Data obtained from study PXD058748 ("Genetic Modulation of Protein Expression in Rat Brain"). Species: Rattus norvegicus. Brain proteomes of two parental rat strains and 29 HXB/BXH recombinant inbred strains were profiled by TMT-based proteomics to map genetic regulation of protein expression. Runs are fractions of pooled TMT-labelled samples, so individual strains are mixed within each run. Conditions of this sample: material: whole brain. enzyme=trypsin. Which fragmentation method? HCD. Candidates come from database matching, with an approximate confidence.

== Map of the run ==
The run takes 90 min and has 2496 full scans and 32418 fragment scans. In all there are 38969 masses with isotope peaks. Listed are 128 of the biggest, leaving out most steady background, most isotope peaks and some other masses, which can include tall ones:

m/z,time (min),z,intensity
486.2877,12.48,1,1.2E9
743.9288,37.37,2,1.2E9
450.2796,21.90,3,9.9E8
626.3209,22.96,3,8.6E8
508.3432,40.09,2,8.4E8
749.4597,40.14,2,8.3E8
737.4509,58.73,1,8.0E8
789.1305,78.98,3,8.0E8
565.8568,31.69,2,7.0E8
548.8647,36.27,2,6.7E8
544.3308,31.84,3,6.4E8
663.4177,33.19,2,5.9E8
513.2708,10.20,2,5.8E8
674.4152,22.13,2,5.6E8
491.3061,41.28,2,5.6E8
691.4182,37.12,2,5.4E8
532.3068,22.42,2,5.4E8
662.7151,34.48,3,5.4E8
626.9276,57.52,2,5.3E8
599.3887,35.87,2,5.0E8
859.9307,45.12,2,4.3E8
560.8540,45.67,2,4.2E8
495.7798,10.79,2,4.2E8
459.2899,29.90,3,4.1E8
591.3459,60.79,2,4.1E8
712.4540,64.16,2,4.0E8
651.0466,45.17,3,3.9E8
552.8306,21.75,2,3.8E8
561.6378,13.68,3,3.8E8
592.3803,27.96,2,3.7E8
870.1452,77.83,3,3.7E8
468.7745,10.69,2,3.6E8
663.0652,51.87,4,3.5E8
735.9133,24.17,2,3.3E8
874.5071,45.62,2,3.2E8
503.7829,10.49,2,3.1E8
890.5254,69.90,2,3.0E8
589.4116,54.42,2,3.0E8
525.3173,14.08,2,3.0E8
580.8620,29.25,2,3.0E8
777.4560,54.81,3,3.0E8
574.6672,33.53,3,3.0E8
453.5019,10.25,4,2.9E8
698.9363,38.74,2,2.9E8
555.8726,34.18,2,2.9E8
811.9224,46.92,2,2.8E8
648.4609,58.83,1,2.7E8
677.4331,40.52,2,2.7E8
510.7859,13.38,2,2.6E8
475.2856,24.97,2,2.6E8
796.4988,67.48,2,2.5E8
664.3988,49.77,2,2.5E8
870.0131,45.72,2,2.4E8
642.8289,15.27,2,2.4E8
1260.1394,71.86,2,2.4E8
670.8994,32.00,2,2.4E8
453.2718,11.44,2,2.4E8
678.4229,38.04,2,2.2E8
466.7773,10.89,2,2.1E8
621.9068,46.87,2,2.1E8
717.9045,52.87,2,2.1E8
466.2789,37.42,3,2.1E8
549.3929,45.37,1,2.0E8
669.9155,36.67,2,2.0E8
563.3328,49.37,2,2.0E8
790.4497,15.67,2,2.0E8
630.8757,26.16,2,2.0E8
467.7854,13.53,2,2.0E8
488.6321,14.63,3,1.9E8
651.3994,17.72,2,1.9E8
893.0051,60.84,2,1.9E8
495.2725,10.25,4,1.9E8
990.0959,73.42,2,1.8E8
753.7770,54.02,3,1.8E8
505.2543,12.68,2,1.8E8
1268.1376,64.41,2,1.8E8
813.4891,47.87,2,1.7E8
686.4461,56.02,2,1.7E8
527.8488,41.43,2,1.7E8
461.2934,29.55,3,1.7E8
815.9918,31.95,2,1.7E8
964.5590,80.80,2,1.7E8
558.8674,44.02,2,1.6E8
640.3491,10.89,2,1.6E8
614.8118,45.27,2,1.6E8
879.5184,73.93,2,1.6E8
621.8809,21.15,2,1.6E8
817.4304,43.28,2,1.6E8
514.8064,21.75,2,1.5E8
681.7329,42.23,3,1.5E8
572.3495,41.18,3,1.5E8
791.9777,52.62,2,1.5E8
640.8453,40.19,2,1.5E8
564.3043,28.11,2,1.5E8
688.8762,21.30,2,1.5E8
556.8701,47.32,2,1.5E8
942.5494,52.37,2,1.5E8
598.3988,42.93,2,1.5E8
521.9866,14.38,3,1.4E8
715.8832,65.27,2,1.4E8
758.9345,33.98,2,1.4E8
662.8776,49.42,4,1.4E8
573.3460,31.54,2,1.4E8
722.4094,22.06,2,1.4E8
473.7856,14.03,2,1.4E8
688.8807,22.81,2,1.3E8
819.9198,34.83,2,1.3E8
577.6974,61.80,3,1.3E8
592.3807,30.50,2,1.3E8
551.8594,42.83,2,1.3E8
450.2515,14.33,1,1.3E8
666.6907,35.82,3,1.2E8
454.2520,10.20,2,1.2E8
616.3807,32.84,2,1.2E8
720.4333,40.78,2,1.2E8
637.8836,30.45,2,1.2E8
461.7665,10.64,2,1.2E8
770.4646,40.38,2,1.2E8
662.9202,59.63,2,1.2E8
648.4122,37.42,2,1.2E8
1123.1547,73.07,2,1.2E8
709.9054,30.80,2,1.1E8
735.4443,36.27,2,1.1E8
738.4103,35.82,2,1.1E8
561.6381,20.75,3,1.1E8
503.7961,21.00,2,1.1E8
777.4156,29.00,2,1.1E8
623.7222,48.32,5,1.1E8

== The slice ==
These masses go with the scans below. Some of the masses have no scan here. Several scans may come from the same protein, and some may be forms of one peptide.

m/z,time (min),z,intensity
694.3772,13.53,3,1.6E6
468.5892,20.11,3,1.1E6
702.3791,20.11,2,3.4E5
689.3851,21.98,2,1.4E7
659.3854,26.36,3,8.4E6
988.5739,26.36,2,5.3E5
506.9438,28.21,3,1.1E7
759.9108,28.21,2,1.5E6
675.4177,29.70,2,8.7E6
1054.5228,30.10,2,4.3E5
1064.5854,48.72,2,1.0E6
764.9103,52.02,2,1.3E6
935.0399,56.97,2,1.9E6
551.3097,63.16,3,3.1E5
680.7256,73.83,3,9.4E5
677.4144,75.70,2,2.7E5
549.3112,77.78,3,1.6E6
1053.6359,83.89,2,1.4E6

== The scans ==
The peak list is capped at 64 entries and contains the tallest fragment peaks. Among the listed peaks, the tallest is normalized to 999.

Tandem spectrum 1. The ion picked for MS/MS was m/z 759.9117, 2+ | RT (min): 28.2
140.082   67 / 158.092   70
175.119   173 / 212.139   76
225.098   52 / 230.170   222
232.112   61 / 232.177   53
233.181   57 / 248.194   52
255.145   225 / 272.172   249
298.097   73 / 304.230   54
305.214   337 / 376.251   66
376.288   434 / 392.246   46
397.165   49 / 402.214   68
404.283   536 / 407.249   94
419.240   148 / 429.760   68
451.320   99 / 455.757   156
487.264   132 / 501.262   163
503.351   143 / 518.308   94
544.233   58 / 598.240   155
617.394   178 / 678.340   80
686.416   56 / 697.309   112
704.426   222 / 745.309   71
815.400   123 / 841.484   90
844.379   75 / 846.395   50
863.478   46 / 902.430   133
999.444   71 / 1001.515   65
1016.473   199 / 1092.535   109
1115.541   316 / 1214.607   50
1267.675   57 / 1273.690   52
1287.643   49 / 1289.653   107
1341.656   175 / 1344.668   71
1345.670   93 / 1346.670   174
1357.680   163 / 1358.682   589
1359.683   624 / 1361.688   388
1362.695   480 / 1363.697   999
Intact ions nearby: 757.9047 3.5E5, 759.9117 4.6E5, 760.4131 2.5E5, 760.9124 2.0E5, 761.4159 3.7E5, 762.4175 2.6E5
Peak assignments: 404.28 (b1), 376.29 (a1), 305.21 (tag ion), 1115.54 (y9), 272.17 (y2), 255.15 (y2-NH3), 704.43 (b4), 1016.47 (y8), 617.39 (b3), 175.12 (y1), 501.26 (b6²⁺), 419.24 (y3), 503.35 (b2), 902.43 (y7), 815.40 (y6), 518.31 (y4), 841.48 (b5), 678.34 (y5), 999.44 (y8-NH3), 158.09 (y1-NH3), 402.21 (y3-NH3), 1001.52 (b6), 544.23 (internal HC[Carbamidomethyl]VF), 686.42 (b4-H2O), 397.17 (internal HC[Carbamidomethyl]V)
ID: [TMTpro]-VVNSHC[Carbamidomethyl]VFPR - high

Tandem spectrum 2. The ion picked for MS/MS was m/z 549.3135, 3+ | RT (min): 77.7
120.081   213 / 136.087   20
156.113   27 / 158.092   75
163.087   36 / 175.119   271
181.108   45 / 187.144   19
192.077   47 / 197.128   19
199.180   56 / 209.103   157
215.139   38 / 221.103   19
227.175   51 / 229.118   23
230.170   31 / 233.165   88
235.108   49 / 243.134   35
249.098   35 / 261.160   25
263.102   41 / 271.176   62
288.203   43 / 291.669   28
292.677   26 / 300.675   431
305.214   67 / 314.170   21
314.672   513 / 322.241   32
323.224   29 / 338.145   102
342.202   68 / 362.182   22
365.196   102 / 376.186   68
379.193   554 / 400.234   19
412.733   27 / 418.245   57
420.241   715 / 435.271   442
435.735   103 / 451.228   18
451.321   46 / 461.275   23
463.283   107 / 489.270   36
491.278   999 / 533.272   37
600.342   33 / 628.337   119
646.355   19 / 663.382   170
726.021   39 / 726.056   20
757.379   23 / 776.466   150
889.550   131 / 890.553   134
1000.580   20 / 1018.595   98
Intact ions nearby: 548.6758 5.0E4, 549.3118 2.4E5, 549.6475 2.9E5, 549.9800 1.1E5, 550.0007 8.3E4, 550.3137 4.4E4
Peak assignments: 491.28 (b2), 420.24 (b1), 379.19 (b4²⁺), 314.67 (b3²⁺), 435.27 (y3), 175.12 (y1), 120.08 (F immonium), 663.38 (y5), 209.10 (internal AH), 776.47 (y6), 890.55 (y7 isotope), 889.55 (y7), 628.34 (b3), 463.28 (a2), 435.74 (b5²⁺), 338.15 (internal AHE), 1018.60 (y8), 233.17 (internal FI-CO), 158.09 (y1-NH3), 342.20 (internal ILD), 376.19 (internal LDF), 305.21 (tag ion), 271.18 (y2-NH3), 418.25 (y3-NH3), 199.18 (internal LI-CO), 227.18 (internal LI), 235.11 (internal DF-CO), 181.11 (internal AH-CO), 288.20 (y2), 263.10 (internal DF), 215.14 (internal EL-CO), 533.27 (y4-NH3), 489.27 (internal ILDF), 243.13 (internal EL), 600.34 (a3), 261.16 (internal FI), 229.12 (internal LD), 757.38 (b4), 1000.58 (y8-H2O), 646.36 (y5-NH3), 451.23 (internal AHEL)
ID: [TMTpro]-DAHELILDFIR - high

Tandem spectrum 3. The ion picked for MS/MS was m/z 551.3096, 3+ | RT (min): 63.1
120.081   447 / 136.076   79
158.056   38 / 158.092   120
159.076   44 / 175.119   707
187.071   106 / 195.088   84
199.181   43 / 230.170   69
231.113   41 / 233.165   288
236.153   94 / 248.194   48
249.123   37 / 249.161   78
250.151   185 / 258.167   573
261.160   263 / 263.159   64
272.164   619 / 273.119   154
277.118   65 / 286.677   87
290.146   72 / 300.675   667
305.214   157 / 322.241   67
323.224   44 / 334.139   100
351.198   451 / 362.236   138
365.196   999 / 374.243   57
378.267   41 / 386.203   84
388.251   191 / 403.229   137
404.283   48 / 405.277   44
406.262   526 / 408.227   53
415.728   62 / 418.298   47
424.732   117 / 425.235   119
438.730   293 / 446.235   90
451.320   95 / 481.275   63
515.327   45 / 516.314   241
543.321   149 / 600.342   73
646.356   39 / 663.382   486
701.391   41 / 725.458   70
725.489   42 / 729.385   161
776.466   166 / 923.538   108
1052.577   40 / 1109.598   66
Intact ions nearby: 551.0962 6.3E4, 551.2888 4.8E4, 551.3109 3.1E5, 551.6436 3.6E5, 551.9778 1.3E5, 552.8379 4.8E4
Peak assignments: 365.20 (b4²⁺), 175.12 (y1), 300.68 (b3²⁺), 272.16 (b2²⁺), 406.26 (b1), 663.38 (y5), 120.08 (F immonium), 438.73 (b5²⁺), 233.17 (internal FI-CO), 261.16 (internal FI), 516.31 (y4), 776.47 (y6), 729.39 (b4), 305.21 (tag ion), 273.12 (y2-NH3), 543.32 (b2), 403.23 (y3), 158.09 (y1-NH3), 923.54 (y7), 187.07 (internal GE), 334.14 (internal GEF), 386.20 (y3-NH3), 195.09 (internal HG), 600.34 (b3), 290.15 (y2), 1109.60 (y9), 277.12 (internal EF), 263.16 (b2-H2O²⁺), 374.24 (internal IFL), 408.23 (internal FIF), 515.33 (a2), 159.08 (internal GE-CO), 378.27 (a1), 701.39 (a4), 1052.58 (y8), 646.36 (y5-NH3), 249.12 (internal EF-CO)
ID: [TMTpro]-THGEFIFLIDR - high

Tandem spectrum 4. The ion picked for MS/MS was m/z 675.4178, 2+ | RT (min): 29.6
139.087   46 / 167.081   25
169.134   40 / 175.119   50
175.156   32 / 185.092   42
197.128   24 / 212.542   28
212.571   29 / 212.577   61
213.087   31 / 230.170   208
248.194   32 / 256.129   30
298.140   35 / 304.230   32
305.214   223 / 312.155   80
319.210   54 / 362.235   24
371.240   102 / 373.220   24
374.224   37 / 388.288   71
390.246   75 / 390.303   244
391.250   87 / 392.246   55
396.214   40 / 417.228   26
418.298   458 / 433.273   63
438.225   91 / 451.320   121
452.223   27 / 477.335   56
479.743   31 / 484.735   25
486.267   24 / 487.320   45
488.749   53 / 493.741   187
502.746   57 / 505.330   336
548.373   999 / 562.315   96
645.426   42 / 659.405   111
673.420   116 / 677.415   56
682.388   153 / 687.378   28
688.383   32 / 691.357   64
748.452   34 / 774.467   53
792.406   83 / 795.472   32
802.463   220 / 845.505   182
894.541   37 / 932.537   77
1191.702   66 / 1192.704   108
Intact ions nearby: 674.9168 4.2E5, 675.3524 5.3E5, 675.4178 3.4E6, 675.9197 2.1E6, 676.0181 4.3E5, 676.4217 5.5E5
Peak assignments: 548.37 (y2), 418.30 (b1), 505.33 (b2), 390.30 (a1), 305.21 (tag ion), 802.46 (b5), 845.51 (y5), 451.32 (y1), 673.42 (b4), 659.41 (y3-H2O), 932.54 (y6), 477.34 (a2), 677.42 (y3), 774.47 (a5), 487.32 (b2-H2O), 185.09 (internal SP), 645.43 (a4), 298.14 (internal PAE), 748.45 (y4), 256.13 (internal SPA), 167.08 (internal SP-H2O)
ID: [TMTpro]-LSPAEPK[TMTpro] - high

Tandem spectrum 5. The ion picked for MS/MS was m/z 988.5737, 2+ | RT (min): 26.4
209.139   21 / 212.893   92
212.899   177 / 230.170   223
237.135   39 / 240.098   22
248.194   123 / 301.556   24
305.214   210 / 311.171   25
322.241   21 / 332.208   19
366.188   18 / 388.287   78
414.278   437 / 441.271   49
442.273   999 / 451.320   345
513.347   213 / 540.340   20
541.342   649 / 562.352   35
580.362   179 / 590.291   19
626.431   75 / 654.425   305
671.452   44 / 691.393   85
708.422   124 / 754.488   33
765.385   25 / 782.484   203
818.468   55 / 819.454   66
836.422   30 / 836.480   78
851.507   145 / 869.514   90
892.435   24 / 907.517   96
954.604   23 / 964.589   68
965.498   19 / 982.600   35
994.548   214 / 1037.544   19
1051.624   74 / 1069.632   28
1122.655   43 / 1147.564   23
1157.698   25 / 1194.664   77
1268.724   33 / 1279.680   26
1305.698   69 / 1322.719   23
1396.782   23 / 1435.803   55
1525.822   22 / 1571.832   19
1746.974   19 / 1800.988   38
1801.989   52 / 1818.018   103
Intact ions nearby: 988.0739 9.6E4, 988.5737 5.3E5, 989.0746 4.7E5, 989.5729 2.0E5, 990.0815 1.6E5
Peak assignments: 442.27 (b1), 541.34 (b2), 414.28 (a1), 451.32 (y1), 654.43 (b3), 994.55 (y6), 513.35 (a2), 305.21 (tag ion), 782.48 (b4), 580.36 (y2), 851.51 (b5-H2O), 708.42 (y3), 907.52 (y5), 869.51 (b5), 691.39 (y3-NH3), 836.48 (y4), 1194.66 (y8), 626.43 (a3), 1051.62 (b7-H2O), 1305.70 (y9-NH3), 964.59 (b6-H2O), 819.45 (y4-NH3), 1435.80 (y10), 818.47 (y4-H2O), 1122.66 (b8-H2O), 982.60 (b6), 562.35 (y2-H2O), 1268.72 (b9), 754.49 (a4), 1069.63 (b7), 1396.78 (b10), 954.60 (a6), 1322.72 (y9), 1525.82 (b11)
ID: [TMTpro]-HVIQSISAQQEK[TMTpro] - high

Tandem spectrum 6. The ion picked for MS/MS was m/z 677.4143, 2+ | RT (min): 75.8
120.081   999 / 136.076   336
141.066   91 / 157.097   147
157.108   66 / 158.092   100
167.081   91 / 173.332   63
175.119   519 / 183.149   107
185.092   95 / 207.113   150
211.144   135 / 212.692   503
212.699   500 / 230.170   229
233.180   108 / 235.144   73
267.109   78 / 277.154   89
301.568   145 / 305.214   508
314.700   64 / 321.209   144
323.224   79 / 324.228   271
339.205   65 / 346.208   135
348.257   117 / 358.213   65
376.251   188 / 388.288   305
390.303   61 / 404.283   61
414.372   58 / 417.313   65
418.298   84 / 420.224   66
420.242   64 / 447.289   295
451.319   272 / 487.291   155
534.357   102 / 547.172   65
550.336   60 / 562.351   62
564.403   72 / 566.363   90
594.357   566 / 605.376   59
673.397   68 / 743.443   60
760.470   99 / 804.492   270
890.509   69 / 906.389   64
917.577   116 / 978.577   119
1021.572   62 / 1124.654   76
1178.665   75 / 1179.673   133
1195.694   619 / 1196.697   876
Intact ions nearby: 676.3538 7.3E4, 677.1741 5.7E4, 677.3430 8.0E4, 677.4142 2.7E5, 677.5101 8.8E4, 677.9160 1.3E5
Peak assignments: 120.08 (F immonium), 594.36 (b3), 175.12 (y1), 305.21 (tag ion), 136.08 (Y immonium), 447.29 (b2), 324.23 (internal PLL), 804.49 (b5), 376.25 (b1), 487.29 (internal PLLY), 978.58 (y8), 348.26 (a1), 917.58 (b6), 158.09 (y1-NH3), 760.47 (y6), 566.36 (a3), 890.51 (y7-NH3), 673.40 (b4-H2O), 157.11 (y1-H2O), 420.22 (y3-NH3), 358.21 (internal FPL), 743.44 (y6-NH3), 550.34 (y4)
ID: [TMTpro]-AAFPLLYVR - medium

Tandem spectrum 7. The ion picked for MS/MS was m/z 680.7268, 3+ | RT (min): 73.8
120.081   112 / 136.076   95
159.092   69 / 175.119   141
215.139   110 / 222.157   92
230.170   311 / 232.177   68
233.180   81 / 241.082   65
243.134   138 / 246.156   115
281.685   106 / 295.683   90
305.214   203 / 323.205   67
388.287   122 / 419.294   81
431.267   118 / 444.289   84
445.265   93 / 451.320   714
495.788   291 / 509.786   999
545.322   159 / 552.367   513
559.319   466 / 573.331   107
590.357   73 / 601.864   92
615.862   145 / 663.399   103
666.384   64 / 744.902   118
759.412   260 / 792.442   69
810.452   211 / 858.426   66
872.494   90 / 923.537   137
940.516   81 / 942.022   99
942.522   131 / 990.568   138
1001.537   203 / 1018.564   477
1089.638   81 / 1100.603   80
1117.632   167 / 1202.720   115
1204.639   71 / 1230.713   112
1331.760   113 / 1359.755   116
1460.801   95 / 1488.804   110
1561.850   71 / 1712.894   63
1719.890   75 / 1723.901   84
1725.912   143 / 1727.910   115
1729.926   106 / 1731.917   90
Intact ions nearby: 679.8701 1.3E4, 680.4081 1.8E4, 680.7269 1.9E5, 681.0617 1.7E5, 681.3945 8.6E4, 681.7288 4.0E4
Peak assignments: 509.79 (b5²⁺), 451.32 (y1), 552.37 (y2), 1018.56 (b5), 559.32 (b6²⁺), 759.41 (b3-NH3), 810.45 (y4), 1001.54 (b5-NH3), 305.21 (tag ion), 1117.63 (b6), 615.86 (b7²⁺), 243.13 (internal LE), 990.57 (a5), 923.54 (y5), 744.90 (b9²⁺), 1359.76 (b8), 1202.72 (a7), 1331.76 (a8), 1230.71 (b7), 215.14 (internal LE-CO), 1488.80 (b9), 573.33 (b2-NH3), 663.40 (y3-H2O), 1460.80 (a9), 445.27 (b4²⁺), 295.68 (b2²⁺), 872.49 (b4-NH3), 1089.64 (a6), 1100.60 (b6-NH3), 590.36 (b2), 1561.85 (y10-H2O), 792.44 (y4-H2O), 159.09 (W immonium)
ID: [TMTpro]-REWLEVLEETK[TMTpro] - high

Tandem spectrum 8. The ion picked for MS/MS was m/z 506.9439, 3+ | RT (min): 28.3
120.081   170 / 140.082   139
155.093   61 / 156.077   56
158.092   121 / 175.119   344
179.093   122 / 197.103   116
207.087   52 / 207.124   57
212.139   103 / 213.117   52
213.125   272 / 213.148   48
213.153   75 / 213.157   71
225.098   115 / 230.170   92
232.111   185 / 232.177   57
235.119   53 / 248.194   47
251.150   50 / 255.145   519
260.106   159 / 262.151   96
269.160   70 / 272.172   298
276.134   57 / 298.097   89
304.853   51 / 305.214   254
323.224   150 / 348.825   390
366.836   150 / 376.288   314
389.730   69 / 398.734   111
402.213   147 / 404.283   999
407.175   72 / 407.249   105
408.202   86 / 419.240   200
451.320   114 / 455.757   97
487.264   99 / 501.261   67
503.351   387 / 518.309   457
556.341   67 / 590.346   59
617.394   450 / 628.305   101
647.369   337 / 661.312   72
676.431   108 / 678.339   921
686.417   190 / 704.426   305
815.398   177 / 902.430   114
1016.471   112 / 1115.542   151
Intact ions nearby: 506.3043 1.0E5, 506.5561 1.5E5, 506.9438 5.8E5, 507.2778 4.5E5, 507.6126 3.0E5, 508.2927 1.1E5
Same neutral mass as scan 1, in a different charge state and at about the same time. Shared peaks include that scan's y2, y3, y4, y5, y6, y7, y8 and y9.
Peak assignments: 404.28 (b1), 678.34 (y5), 255.15 (y2-NH3), 518.31 (y4), 617.39 (b3), 503.35 (b2), 175.12 (y1), 376.29 (a1), 704.43 (b4), 272.17 (y2), 305.21 (tag ion), 419.24 (y3), 686.42 (b4-H2O), 232.11 (internal C[Carbamidomethyl]V-CO), 815.40 (y6), 120.08 (F immonium), 260.11 (internal C[Carbamidomethyl]V), 1115.54 (y9), 402.21 (y3-NH3), 158.09 (y1-NH3), 197.10 (internal SH-CO), 225.10 (internal SH), 902.43 (y7), 1016.47 (y8), 676.43 (a4), 298.10 (internal HC[Carbamidomethyl]), 408.20 (y6²⁺), 407.18 (internal C[Carbamidomethyl]VF), 661.31 (y5-NH3), 501.26 (b6²⁺), 207.09 (internal SH-H2O)
ID: [TMTpro]-VVNSHC[Carbamidomethyl]VFPR - high

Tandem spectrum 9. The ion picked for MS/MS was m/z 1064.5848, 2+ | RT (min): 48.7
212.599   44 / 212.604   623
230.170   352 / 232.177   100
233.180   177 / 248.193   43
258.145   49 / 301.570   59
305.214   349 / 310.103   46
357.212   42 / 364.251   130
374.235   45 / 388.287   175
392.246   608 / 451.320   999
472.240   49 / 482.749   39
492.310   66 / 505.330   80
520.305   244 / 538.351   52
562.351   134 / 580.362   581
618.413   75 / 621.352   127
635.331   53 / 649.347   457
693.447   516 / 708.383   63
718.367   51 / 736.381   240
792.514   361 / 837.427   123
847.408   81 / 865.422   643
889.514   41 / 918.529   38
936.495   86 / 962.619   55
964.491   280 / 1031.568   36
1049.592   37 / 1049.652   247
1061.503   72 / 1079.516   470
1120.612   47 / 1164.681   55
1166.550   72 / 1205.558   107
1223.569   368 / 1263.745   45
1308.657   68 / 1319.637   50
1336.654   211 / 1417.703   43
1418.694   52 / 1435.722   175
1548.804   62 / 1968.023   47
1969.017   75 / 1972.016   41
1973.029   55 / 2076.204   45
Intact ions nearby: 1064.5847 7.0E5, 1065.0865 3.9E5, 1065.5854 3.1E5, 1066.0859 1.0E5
Peak assignments: 451.32 (y1), 865.42 (b5), 392.25 (b1), 580.36 (y2), 693.45 (y3), 1079.52 (b7), 649.35 (b3), 1223.57 (b9), 792.51 (y4), 305.21 (tag ion), 964.49 (b6), 1049.65 (y7), 520.31 (b2), 736.38 (b4), 1336.65 (b10), 1435.72 (b11), 562.35 (y2-H2O), 364.25 (a1), 621.35 (a3), 837.43 (a5), 1205.56 (b9-H2O), 936.50 (a6), 847.41 (b5-H2O), 1166.55 (b8), 1061.50 (b7-H2O), 1308.66 (a10), 492.31 (a2), 708.38 (a4), 1548.80 (b12), 962.62 (y6), 1164.68 (y8), 1418.69 (b11-NH3), 718.37 (b4-H2O), 1319.64 (b10-NH3), 258.15 (internal SGI), 1263.75 (y9), 1417.70 (b11-H2O), 357.21 (internal SGIV)
ID: [TMTpro]-SQESEVDSGIVIEK[TMTpro] - high

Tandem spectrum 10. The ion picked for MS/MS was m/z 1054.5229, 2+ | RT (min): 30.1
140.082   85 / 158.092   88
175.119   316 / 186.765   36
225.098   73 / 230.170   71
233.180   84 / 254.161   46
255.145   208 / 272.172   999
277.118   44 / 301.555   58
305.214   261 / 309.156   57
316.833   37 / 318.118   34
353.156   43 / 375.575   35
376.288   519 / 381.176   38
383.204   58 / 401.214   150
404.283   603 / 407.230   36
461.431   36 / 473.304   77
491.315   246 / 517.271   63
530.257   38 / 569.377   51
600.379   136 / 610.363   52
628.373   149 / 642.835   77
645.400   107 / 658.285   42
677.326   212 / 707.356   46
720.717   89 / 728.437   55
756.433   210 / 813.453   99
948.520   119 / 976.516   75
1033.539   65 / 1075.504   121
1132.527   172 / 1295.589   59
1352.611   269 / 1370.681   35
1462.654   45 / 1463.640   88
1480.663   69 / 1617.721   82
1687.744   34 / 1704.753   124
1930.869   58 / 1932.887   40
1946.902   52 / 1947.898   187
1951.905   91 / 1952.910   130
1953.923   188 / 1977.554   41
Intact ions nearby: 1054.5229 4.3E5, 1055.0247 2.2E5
Peak assignments: 272.17 (y2), 404.28 (b1), 376.29 (a1), 175.12 (y1), 1352.61 (y12), 305.21 (tag ion), 491.32 (b2), 677.33 (y5), 756.43 (b4), 255.15 (y2-NH3), 1132.53 (y10), 401.21 (y3), 628.37 (b3), 600.38 (a3), 1704.75 (y15), 1075.50 (y9), 948.52 (a6), 813.45 (b5), 158.09 (y1-NH3), 1463.64 (y13-NH3), 1617.72 (y14), 642.84 (b10-H2O²⁺), 473.30 (b2-H2O), 976.52 (b6), 225.10 (internal SH), 1480.66 (y13), 1033.54 (b7), 1295.59 (y11), 383.20 (y3-H2O), 728.44 (a4), 610.36 (b3-H2O), 254.16 (y2-H2O), 707.36 (b11-H2O²⁺), 1462.65 (y13-H2O), 277.12 (internal EF), 353.16 (internal SHQ), 530.26 (y4), 1687.74 (y15-NH3)
ID: [TMTpro]-VSHQGYGPATEFEEPR - high

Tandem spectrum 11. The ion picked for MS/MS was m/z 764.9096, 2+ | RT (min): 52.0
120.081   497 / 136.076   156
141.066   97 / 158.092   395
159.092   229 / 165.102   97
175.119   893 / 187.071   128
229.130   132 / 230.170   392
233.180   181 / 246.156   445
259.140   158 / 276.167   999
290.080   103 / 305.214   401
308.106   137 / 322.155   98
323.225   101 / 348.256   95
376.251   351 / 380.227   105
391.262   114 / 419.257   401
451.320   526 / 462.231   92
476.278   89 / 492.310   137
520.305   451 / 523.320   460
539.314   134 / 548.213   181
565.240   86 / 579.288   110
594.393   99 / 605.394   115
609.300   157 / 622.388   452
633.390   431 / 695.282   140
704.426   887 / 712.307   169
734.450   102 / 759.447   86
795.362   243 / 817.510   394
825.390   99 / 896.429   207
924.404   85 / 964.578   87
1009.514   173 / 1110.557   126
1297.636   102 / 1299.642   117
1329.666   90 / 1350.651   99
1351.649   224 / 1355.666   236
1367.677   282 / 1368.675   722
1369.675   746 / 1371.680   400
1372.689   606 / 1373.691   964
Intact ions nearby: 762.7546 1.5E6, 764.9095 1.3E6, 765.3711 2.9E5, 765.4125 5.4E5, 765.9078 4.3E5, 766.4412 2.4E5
Peak assignments: 276.17 (y2), 175.12 (y1), 704.43 (b4), 120.08 (F immonium), 520.31 (b2), 633.39 (b3), 305.21 (tag ion), 419.26 (b1), 158.09 (y1-NH3), 817.51 (b5), 896.43 (y7), 548.21 (y4-NH3), 1009.51 (y8), 712.31 (y5), 259.14 (y2-NH3), 695.28 (y5-NH3), 308.11 (internal FC[Carbamidomethyl]), 492.31 (a2), 1110.56 (y9), 605.39 (a3), 391.26 (a1), 290.08 (internal C[Carbamidomethyl]E), 825.39 (y6), 964.58 (b6), 565.24 (y4)
ID: [TMTpro]-NTIAIFC[Carbamidomethyl]ETR - high

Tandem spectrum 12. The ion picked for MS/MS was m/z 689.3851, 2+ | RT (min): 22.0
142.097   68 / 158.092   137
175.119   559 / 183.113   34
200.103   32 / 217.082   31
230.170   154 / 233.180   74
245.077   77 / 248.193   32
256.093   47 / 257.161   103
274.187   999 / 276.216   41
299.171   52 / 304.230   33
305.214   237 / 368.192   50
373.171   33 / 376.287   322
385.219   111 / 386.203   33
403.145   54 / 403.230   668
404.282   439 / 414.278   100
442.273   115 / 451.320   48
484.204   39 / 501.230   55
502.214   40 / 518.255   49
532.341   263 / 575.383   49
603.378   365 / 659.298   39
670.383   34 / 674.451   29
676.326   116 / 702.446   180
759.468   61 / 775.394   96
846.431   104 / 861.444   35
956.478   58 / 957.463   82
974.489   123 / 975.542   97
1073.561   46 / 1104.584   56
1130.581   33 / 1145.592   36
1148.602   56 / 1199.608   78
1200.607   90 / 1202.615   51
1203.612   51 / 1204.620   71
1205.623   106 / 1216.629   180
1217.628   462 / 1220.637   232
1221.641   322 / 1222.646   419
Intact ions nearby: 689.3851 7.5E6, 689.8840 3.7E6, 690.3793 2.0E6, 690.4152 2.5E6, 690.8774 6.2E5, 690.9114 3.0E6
Peak assignments: 274.19 (y2), 403.23 (y3), 175.12 (y1), 404.28 (b1), 603.38 (b3), 376.29 (a1), 532.34 (b2), 305.21 (tag ion), 702.45 (b4), 158.09 (y1-NH3), 974.49 (y9), 676.33 (y6), 385.22 (y3-H2O), 846.43 (y8), 257.16 (y2-NH3), 975.54 (b7), 775.39 (y7), 957.46 (y9-NH3), 245.08 (internal DE), 759.47 (b5), 956.48 (y9-H2O), 1104.58 (b8), 501.23 (y4-NH3), 403.15 (internal GTDE), 299.17 (internal QAV), 575.38 (a3), 518.26 (y4), 659.30 (y6-NH3), 386.20 (y3-NH3), 373.17 (internal VGTD), 200.10 (internal QA), 217.08 (internal TD), 674.45 (a4)
ID: [TMTpro]-VQAVGTDEVR - high

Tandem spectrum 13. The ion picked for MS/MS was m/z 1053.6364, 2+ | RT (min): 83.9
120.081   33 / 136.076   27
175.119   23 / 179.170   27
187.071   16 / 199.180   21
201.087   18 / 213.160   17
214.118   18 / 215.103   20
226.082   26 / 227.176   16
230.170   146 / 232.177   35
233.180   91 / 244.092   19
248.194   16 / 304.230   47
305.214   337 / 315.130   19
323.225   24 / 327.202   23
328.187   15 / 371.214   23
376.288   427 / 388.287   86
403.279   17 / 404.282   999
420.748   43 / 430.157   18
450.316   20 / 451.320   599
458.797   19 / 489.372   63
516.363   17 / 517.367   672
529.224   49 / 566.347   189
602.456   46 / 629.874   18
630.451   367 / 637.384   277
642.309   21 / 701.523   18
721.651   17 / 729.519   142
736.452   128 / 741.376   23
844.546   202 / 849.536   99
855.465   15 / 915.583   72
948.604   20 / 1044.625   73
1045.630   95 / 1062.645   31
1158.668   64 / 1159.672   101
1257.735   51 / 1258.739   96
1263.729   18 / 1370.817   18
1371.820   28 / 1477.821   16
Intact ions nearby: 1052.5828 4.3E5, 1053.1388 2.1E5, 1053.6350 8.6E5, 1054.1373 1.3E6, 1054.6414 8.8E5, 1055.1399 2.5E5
Peak assignments: 404.28 (b1), 517.37 (b2), 451.32 (y1), 376.29 (a1), 630.45 (b3), 305.21 (tag ion), 637.38 (y3), 844.55 (b5), 566.35 (y2), 729.52 (b4), 736.45 (y4), 849.54 (y5), 1045.63 (y7-NH3), 1044.63 (b7), 915.58 (b6), 1158.67 (b8), 489.37 (a2), 1257.74 (b9), 602.46 (a3), 1062.65 (y7), 1371.82 (b10 isotope), 226.08 (internal EN-H2O), 327.20 (internal NVL), 199.18 (internal II-CO), 215.10 (internal VD), 948.60 (y6), 244.09 (internal EN), 315.13 (internal AEN), 430.16 (internal DAEN), 214.12 (internal NV), 1370.82 (b10), 701.52 (a4), 201.09 (internal AE), 213.16 (internal IV), 187.07 (internal DA), 227.18 (internal II), 328.19 (internal IVD)
ID: [TMTpro]-VIIVDAENVLVADK[TMTpro] - high

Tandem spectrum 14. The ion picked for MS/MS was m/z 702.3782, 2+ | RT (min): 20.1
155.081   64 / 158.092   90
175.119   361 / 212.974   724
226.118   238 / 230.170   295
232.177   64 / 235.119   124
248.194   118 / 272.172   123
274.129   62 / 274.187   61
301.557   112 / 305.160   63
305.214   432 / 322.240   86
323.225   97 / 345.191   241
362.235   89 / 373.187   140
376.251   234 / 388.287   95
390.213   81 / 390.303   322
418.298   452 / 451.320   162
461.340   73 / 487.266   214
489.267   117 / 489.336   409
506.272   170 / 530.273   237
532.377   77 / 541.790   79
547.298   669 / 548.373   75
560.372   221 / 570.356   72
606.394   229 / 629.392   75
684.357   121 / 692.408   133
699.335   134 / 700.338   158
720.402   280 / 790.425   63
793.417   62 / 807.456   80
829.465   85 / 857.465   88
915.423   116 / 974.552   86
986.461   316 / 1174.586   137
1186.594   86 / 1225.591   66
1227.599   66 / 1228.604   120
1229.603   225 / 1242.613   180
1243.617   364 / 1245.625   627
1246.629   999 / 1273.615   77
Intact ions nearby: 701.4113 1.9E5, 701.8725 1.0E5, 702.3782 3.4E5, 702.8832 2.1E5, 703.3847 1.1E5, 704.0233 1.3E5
Peak assignments: 547.30 (y5), 418.30 (b1), 305.21 (tag ion), 489.34 (b2), 175.12 (y1), 390.30 (a1), 986.46 (y9), 720.40 (b4), 226.12 (internal PGA), 530.27 (y5-NH3), 560.37 (b3), 506.27 (b7²⁺), 373.19 (internal PGAF), 692.41 (a4), 684.36 (y6), 915.42 (y8), 158.09 (y1-NH3), 857.47 (b5), 829.47 (a5), 541.79 (b8²⁺), 532.38 (a3), 461.34 (a2), 305.16 (y2-NH3)
ID: [TMTpro]-LAAC[Carbamidomethyl]HPGAFR - high

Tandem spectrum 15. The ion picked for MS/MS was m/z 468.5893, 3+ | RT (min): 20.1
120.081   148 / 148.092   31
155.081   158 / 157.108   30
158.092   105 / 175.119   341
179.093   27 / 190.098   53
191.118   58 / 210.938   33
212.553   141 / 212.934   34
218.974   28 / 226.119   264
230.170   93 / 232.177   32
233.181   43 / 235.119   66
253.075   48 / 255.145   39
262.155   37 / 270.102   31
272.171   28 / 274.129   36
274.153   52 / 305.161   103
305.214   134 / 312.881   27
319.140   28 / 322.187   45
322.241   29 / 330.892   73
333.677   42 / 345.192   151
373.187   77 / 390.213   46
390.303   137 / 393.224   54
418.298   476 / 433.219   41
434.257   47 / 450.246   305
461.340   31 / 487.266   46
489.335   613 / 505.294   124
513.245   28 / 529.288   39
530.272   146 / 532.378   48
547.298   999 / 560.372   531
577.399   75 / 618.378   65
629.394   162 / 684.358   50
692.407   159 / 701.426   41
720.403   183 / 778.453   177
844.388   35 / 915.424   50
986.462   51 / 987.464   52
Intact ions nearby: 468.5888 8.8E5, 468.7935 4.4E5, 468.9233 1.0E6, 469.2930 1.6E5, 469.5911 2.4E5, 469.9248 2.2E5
The same neutral mass as scan 14, in a different charge state and at about the same time. The peaks in common include scan 14's b2, b3, b4, y1, y5, y6, y8 and y9.
Peak assignments: 547.30 (y5), 489.34 (b2), 560.37 (b3), 418.30 (b1), 175.12 (y1), 450.25 (y4), 226.12 (internal PGA), 720.40 (b4), 692.41 (a4), 155.08 (internal PG), 120.08 (F immonium), 530.27 (y5-NH3), 390.30 (a1), 305.21 (tag ion), 158.09 (y1-NH3), 305.16 (y2-NH3), 373.19 (internal PGAF), 235.12 (internal HP), 393.22 (y3), 987.46 (y9 isotope), 274.15 (y5²⁺), 986.46 (y9), 684.36 (y6), 915.42 (y8), 532.38 (a3), 322.19 (y2), 433.22 (y4-NH3), 844.39 (y7), 461.34 (a2), 157.11 (y1-H2O)
ID: [TMTpro]-LAAC[Carbamidomethyl]HPGAFR - high

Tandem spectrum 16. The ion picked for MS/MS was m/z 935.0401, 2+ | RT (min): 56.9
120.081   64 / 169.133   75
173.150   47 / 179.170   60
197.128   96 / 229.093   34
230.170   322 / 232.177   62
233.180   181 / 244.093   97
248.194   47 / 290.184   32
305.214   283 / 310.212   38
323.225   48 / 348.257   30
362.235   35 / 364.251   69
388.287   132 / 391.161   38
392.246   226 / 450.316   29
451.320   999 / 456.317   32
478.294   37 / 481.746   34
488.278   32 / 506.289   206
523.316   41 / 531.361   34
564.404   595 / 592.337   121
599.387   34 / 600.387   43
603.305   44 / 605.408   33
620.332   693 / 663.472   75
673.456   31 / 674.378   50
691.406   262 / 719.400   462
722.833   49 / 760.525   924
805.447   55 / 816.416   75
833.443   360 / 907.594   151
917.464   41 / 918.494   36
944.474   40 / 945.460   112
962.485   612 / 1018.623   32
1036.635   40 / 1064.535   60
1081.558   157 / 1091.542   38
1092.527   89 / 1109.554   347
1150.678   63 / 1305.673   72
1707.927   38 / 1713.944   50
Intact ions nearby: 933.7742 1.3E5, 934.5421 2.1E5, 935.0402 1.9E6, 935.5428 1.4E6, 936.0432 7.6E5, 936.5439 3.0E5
Peak assignments: 451.32 (y1), 760.53 (y4), 620.33 (b3), 962.49 (b6), 564.40 (y2), 719.40 (b4), 833.44 (b5), 1109.55 (b7), 305.21 (tag ion), 691.41 (a4), 392.25 (b1), 506.29 (b2), 1081.56 (a7), 907.59 (y5), 592.34 (a3), 945.46 (b6-NH3), 244.09 (internal NE), 197.13 (internal PV), 1092.53 (b7-NH3), 663.47 (y3), 816.42 (b5-NH3), 169.13 (internal PV-CO), 1305.67 (b9), 364.25 (a1), 120.08 (F immonium), 1150.68 (y7), 805.45 (a5), 603.31 (b3-NH3), 944.47 (b6-H2O), 1036.64 (y6), 310.21 (internal PVL), 1091.54 (b7-H2O), 391.16 (internal NEF), 478.29 (a2), 229.09 (internal NN), 1018.62 (y6-H2O), 488.28 (b2-H2O)
ID: [TMTpro]-SNNVNEFPVLK[TMTpro] - high

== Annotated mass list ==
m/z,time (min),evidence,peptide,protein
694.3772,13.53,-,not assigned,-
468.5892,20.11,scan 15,[TMTpro]-LAAC[Carbamidomethyl]HPGAFR,Rasal1
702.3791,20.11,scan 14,[TMTpro]-LAAC[Carbamidomethyl]HPGAFR,Rasal1
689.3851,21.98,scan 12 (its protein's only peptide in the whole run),[TMTpro]-VQAVGTDEVR,Btbd17 (rests on one peptide)
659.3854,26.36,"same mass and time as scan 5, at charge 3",[TMTpro]-HVIQSISAQQEK[TMTpro],Atp5pb
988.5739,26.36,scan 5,[TMTpro]-HVIQSISAQQEK[TMTpro],Atp5pb
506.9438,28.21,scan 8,[TMTpro]-VVNSHC[Carbamidomethyl]VFPR,Syngap1 (or a close relative)
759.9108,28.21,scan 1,[TMTpro]-VVNSHC[Carbamidomethyl]VFPR,Syngap1 (or a close relative)
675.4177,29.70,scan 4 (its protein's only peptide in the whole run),[TMTpro]-LSPAEPK[TMTpro],Scamp3 (rests on one peptide)
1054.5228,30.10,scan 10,[TMTpro]-VSHQGYGPATEFEEPR,Lrpap1
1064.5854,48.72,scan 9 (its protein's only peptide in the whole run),[TMTpro]-SQESEVDSGIVIEK[TMTpro],Tpcn1 (rests on one peptide)
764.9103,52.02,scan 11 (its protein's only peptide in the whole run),[TMTpro]-NTIAIFC[Carbamidomethyl]ETR,Acsl4 (rests on one peptide)
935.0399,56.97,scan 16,[TMTpro]-SNNVNEFPVLK[TMTpro],Cse1l
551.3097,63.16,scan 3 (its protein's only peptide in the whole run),[TMTpro]-THGEFIFLIDR,Vwa5b1 (rests on one peptide)
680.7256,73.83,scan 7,[TMTpro]-REWLEVLEETK[TMTpro],Exoc8
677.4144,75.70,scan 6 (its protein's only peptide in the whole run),[TMTpro]-AAFPLLYVR (uncertain),"Mettl13, if the peptide is right (rests on one peptide)"
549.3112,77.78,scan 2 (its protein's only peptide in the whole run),[TMTpro]-DAHELILDFIR,Spire2 (rests on one peptide)
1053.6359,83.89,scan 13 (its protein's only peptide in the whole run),[TMTpro]-VIIVDAENVLVADK[TMTpro],Dipk2a (rests on one peptide)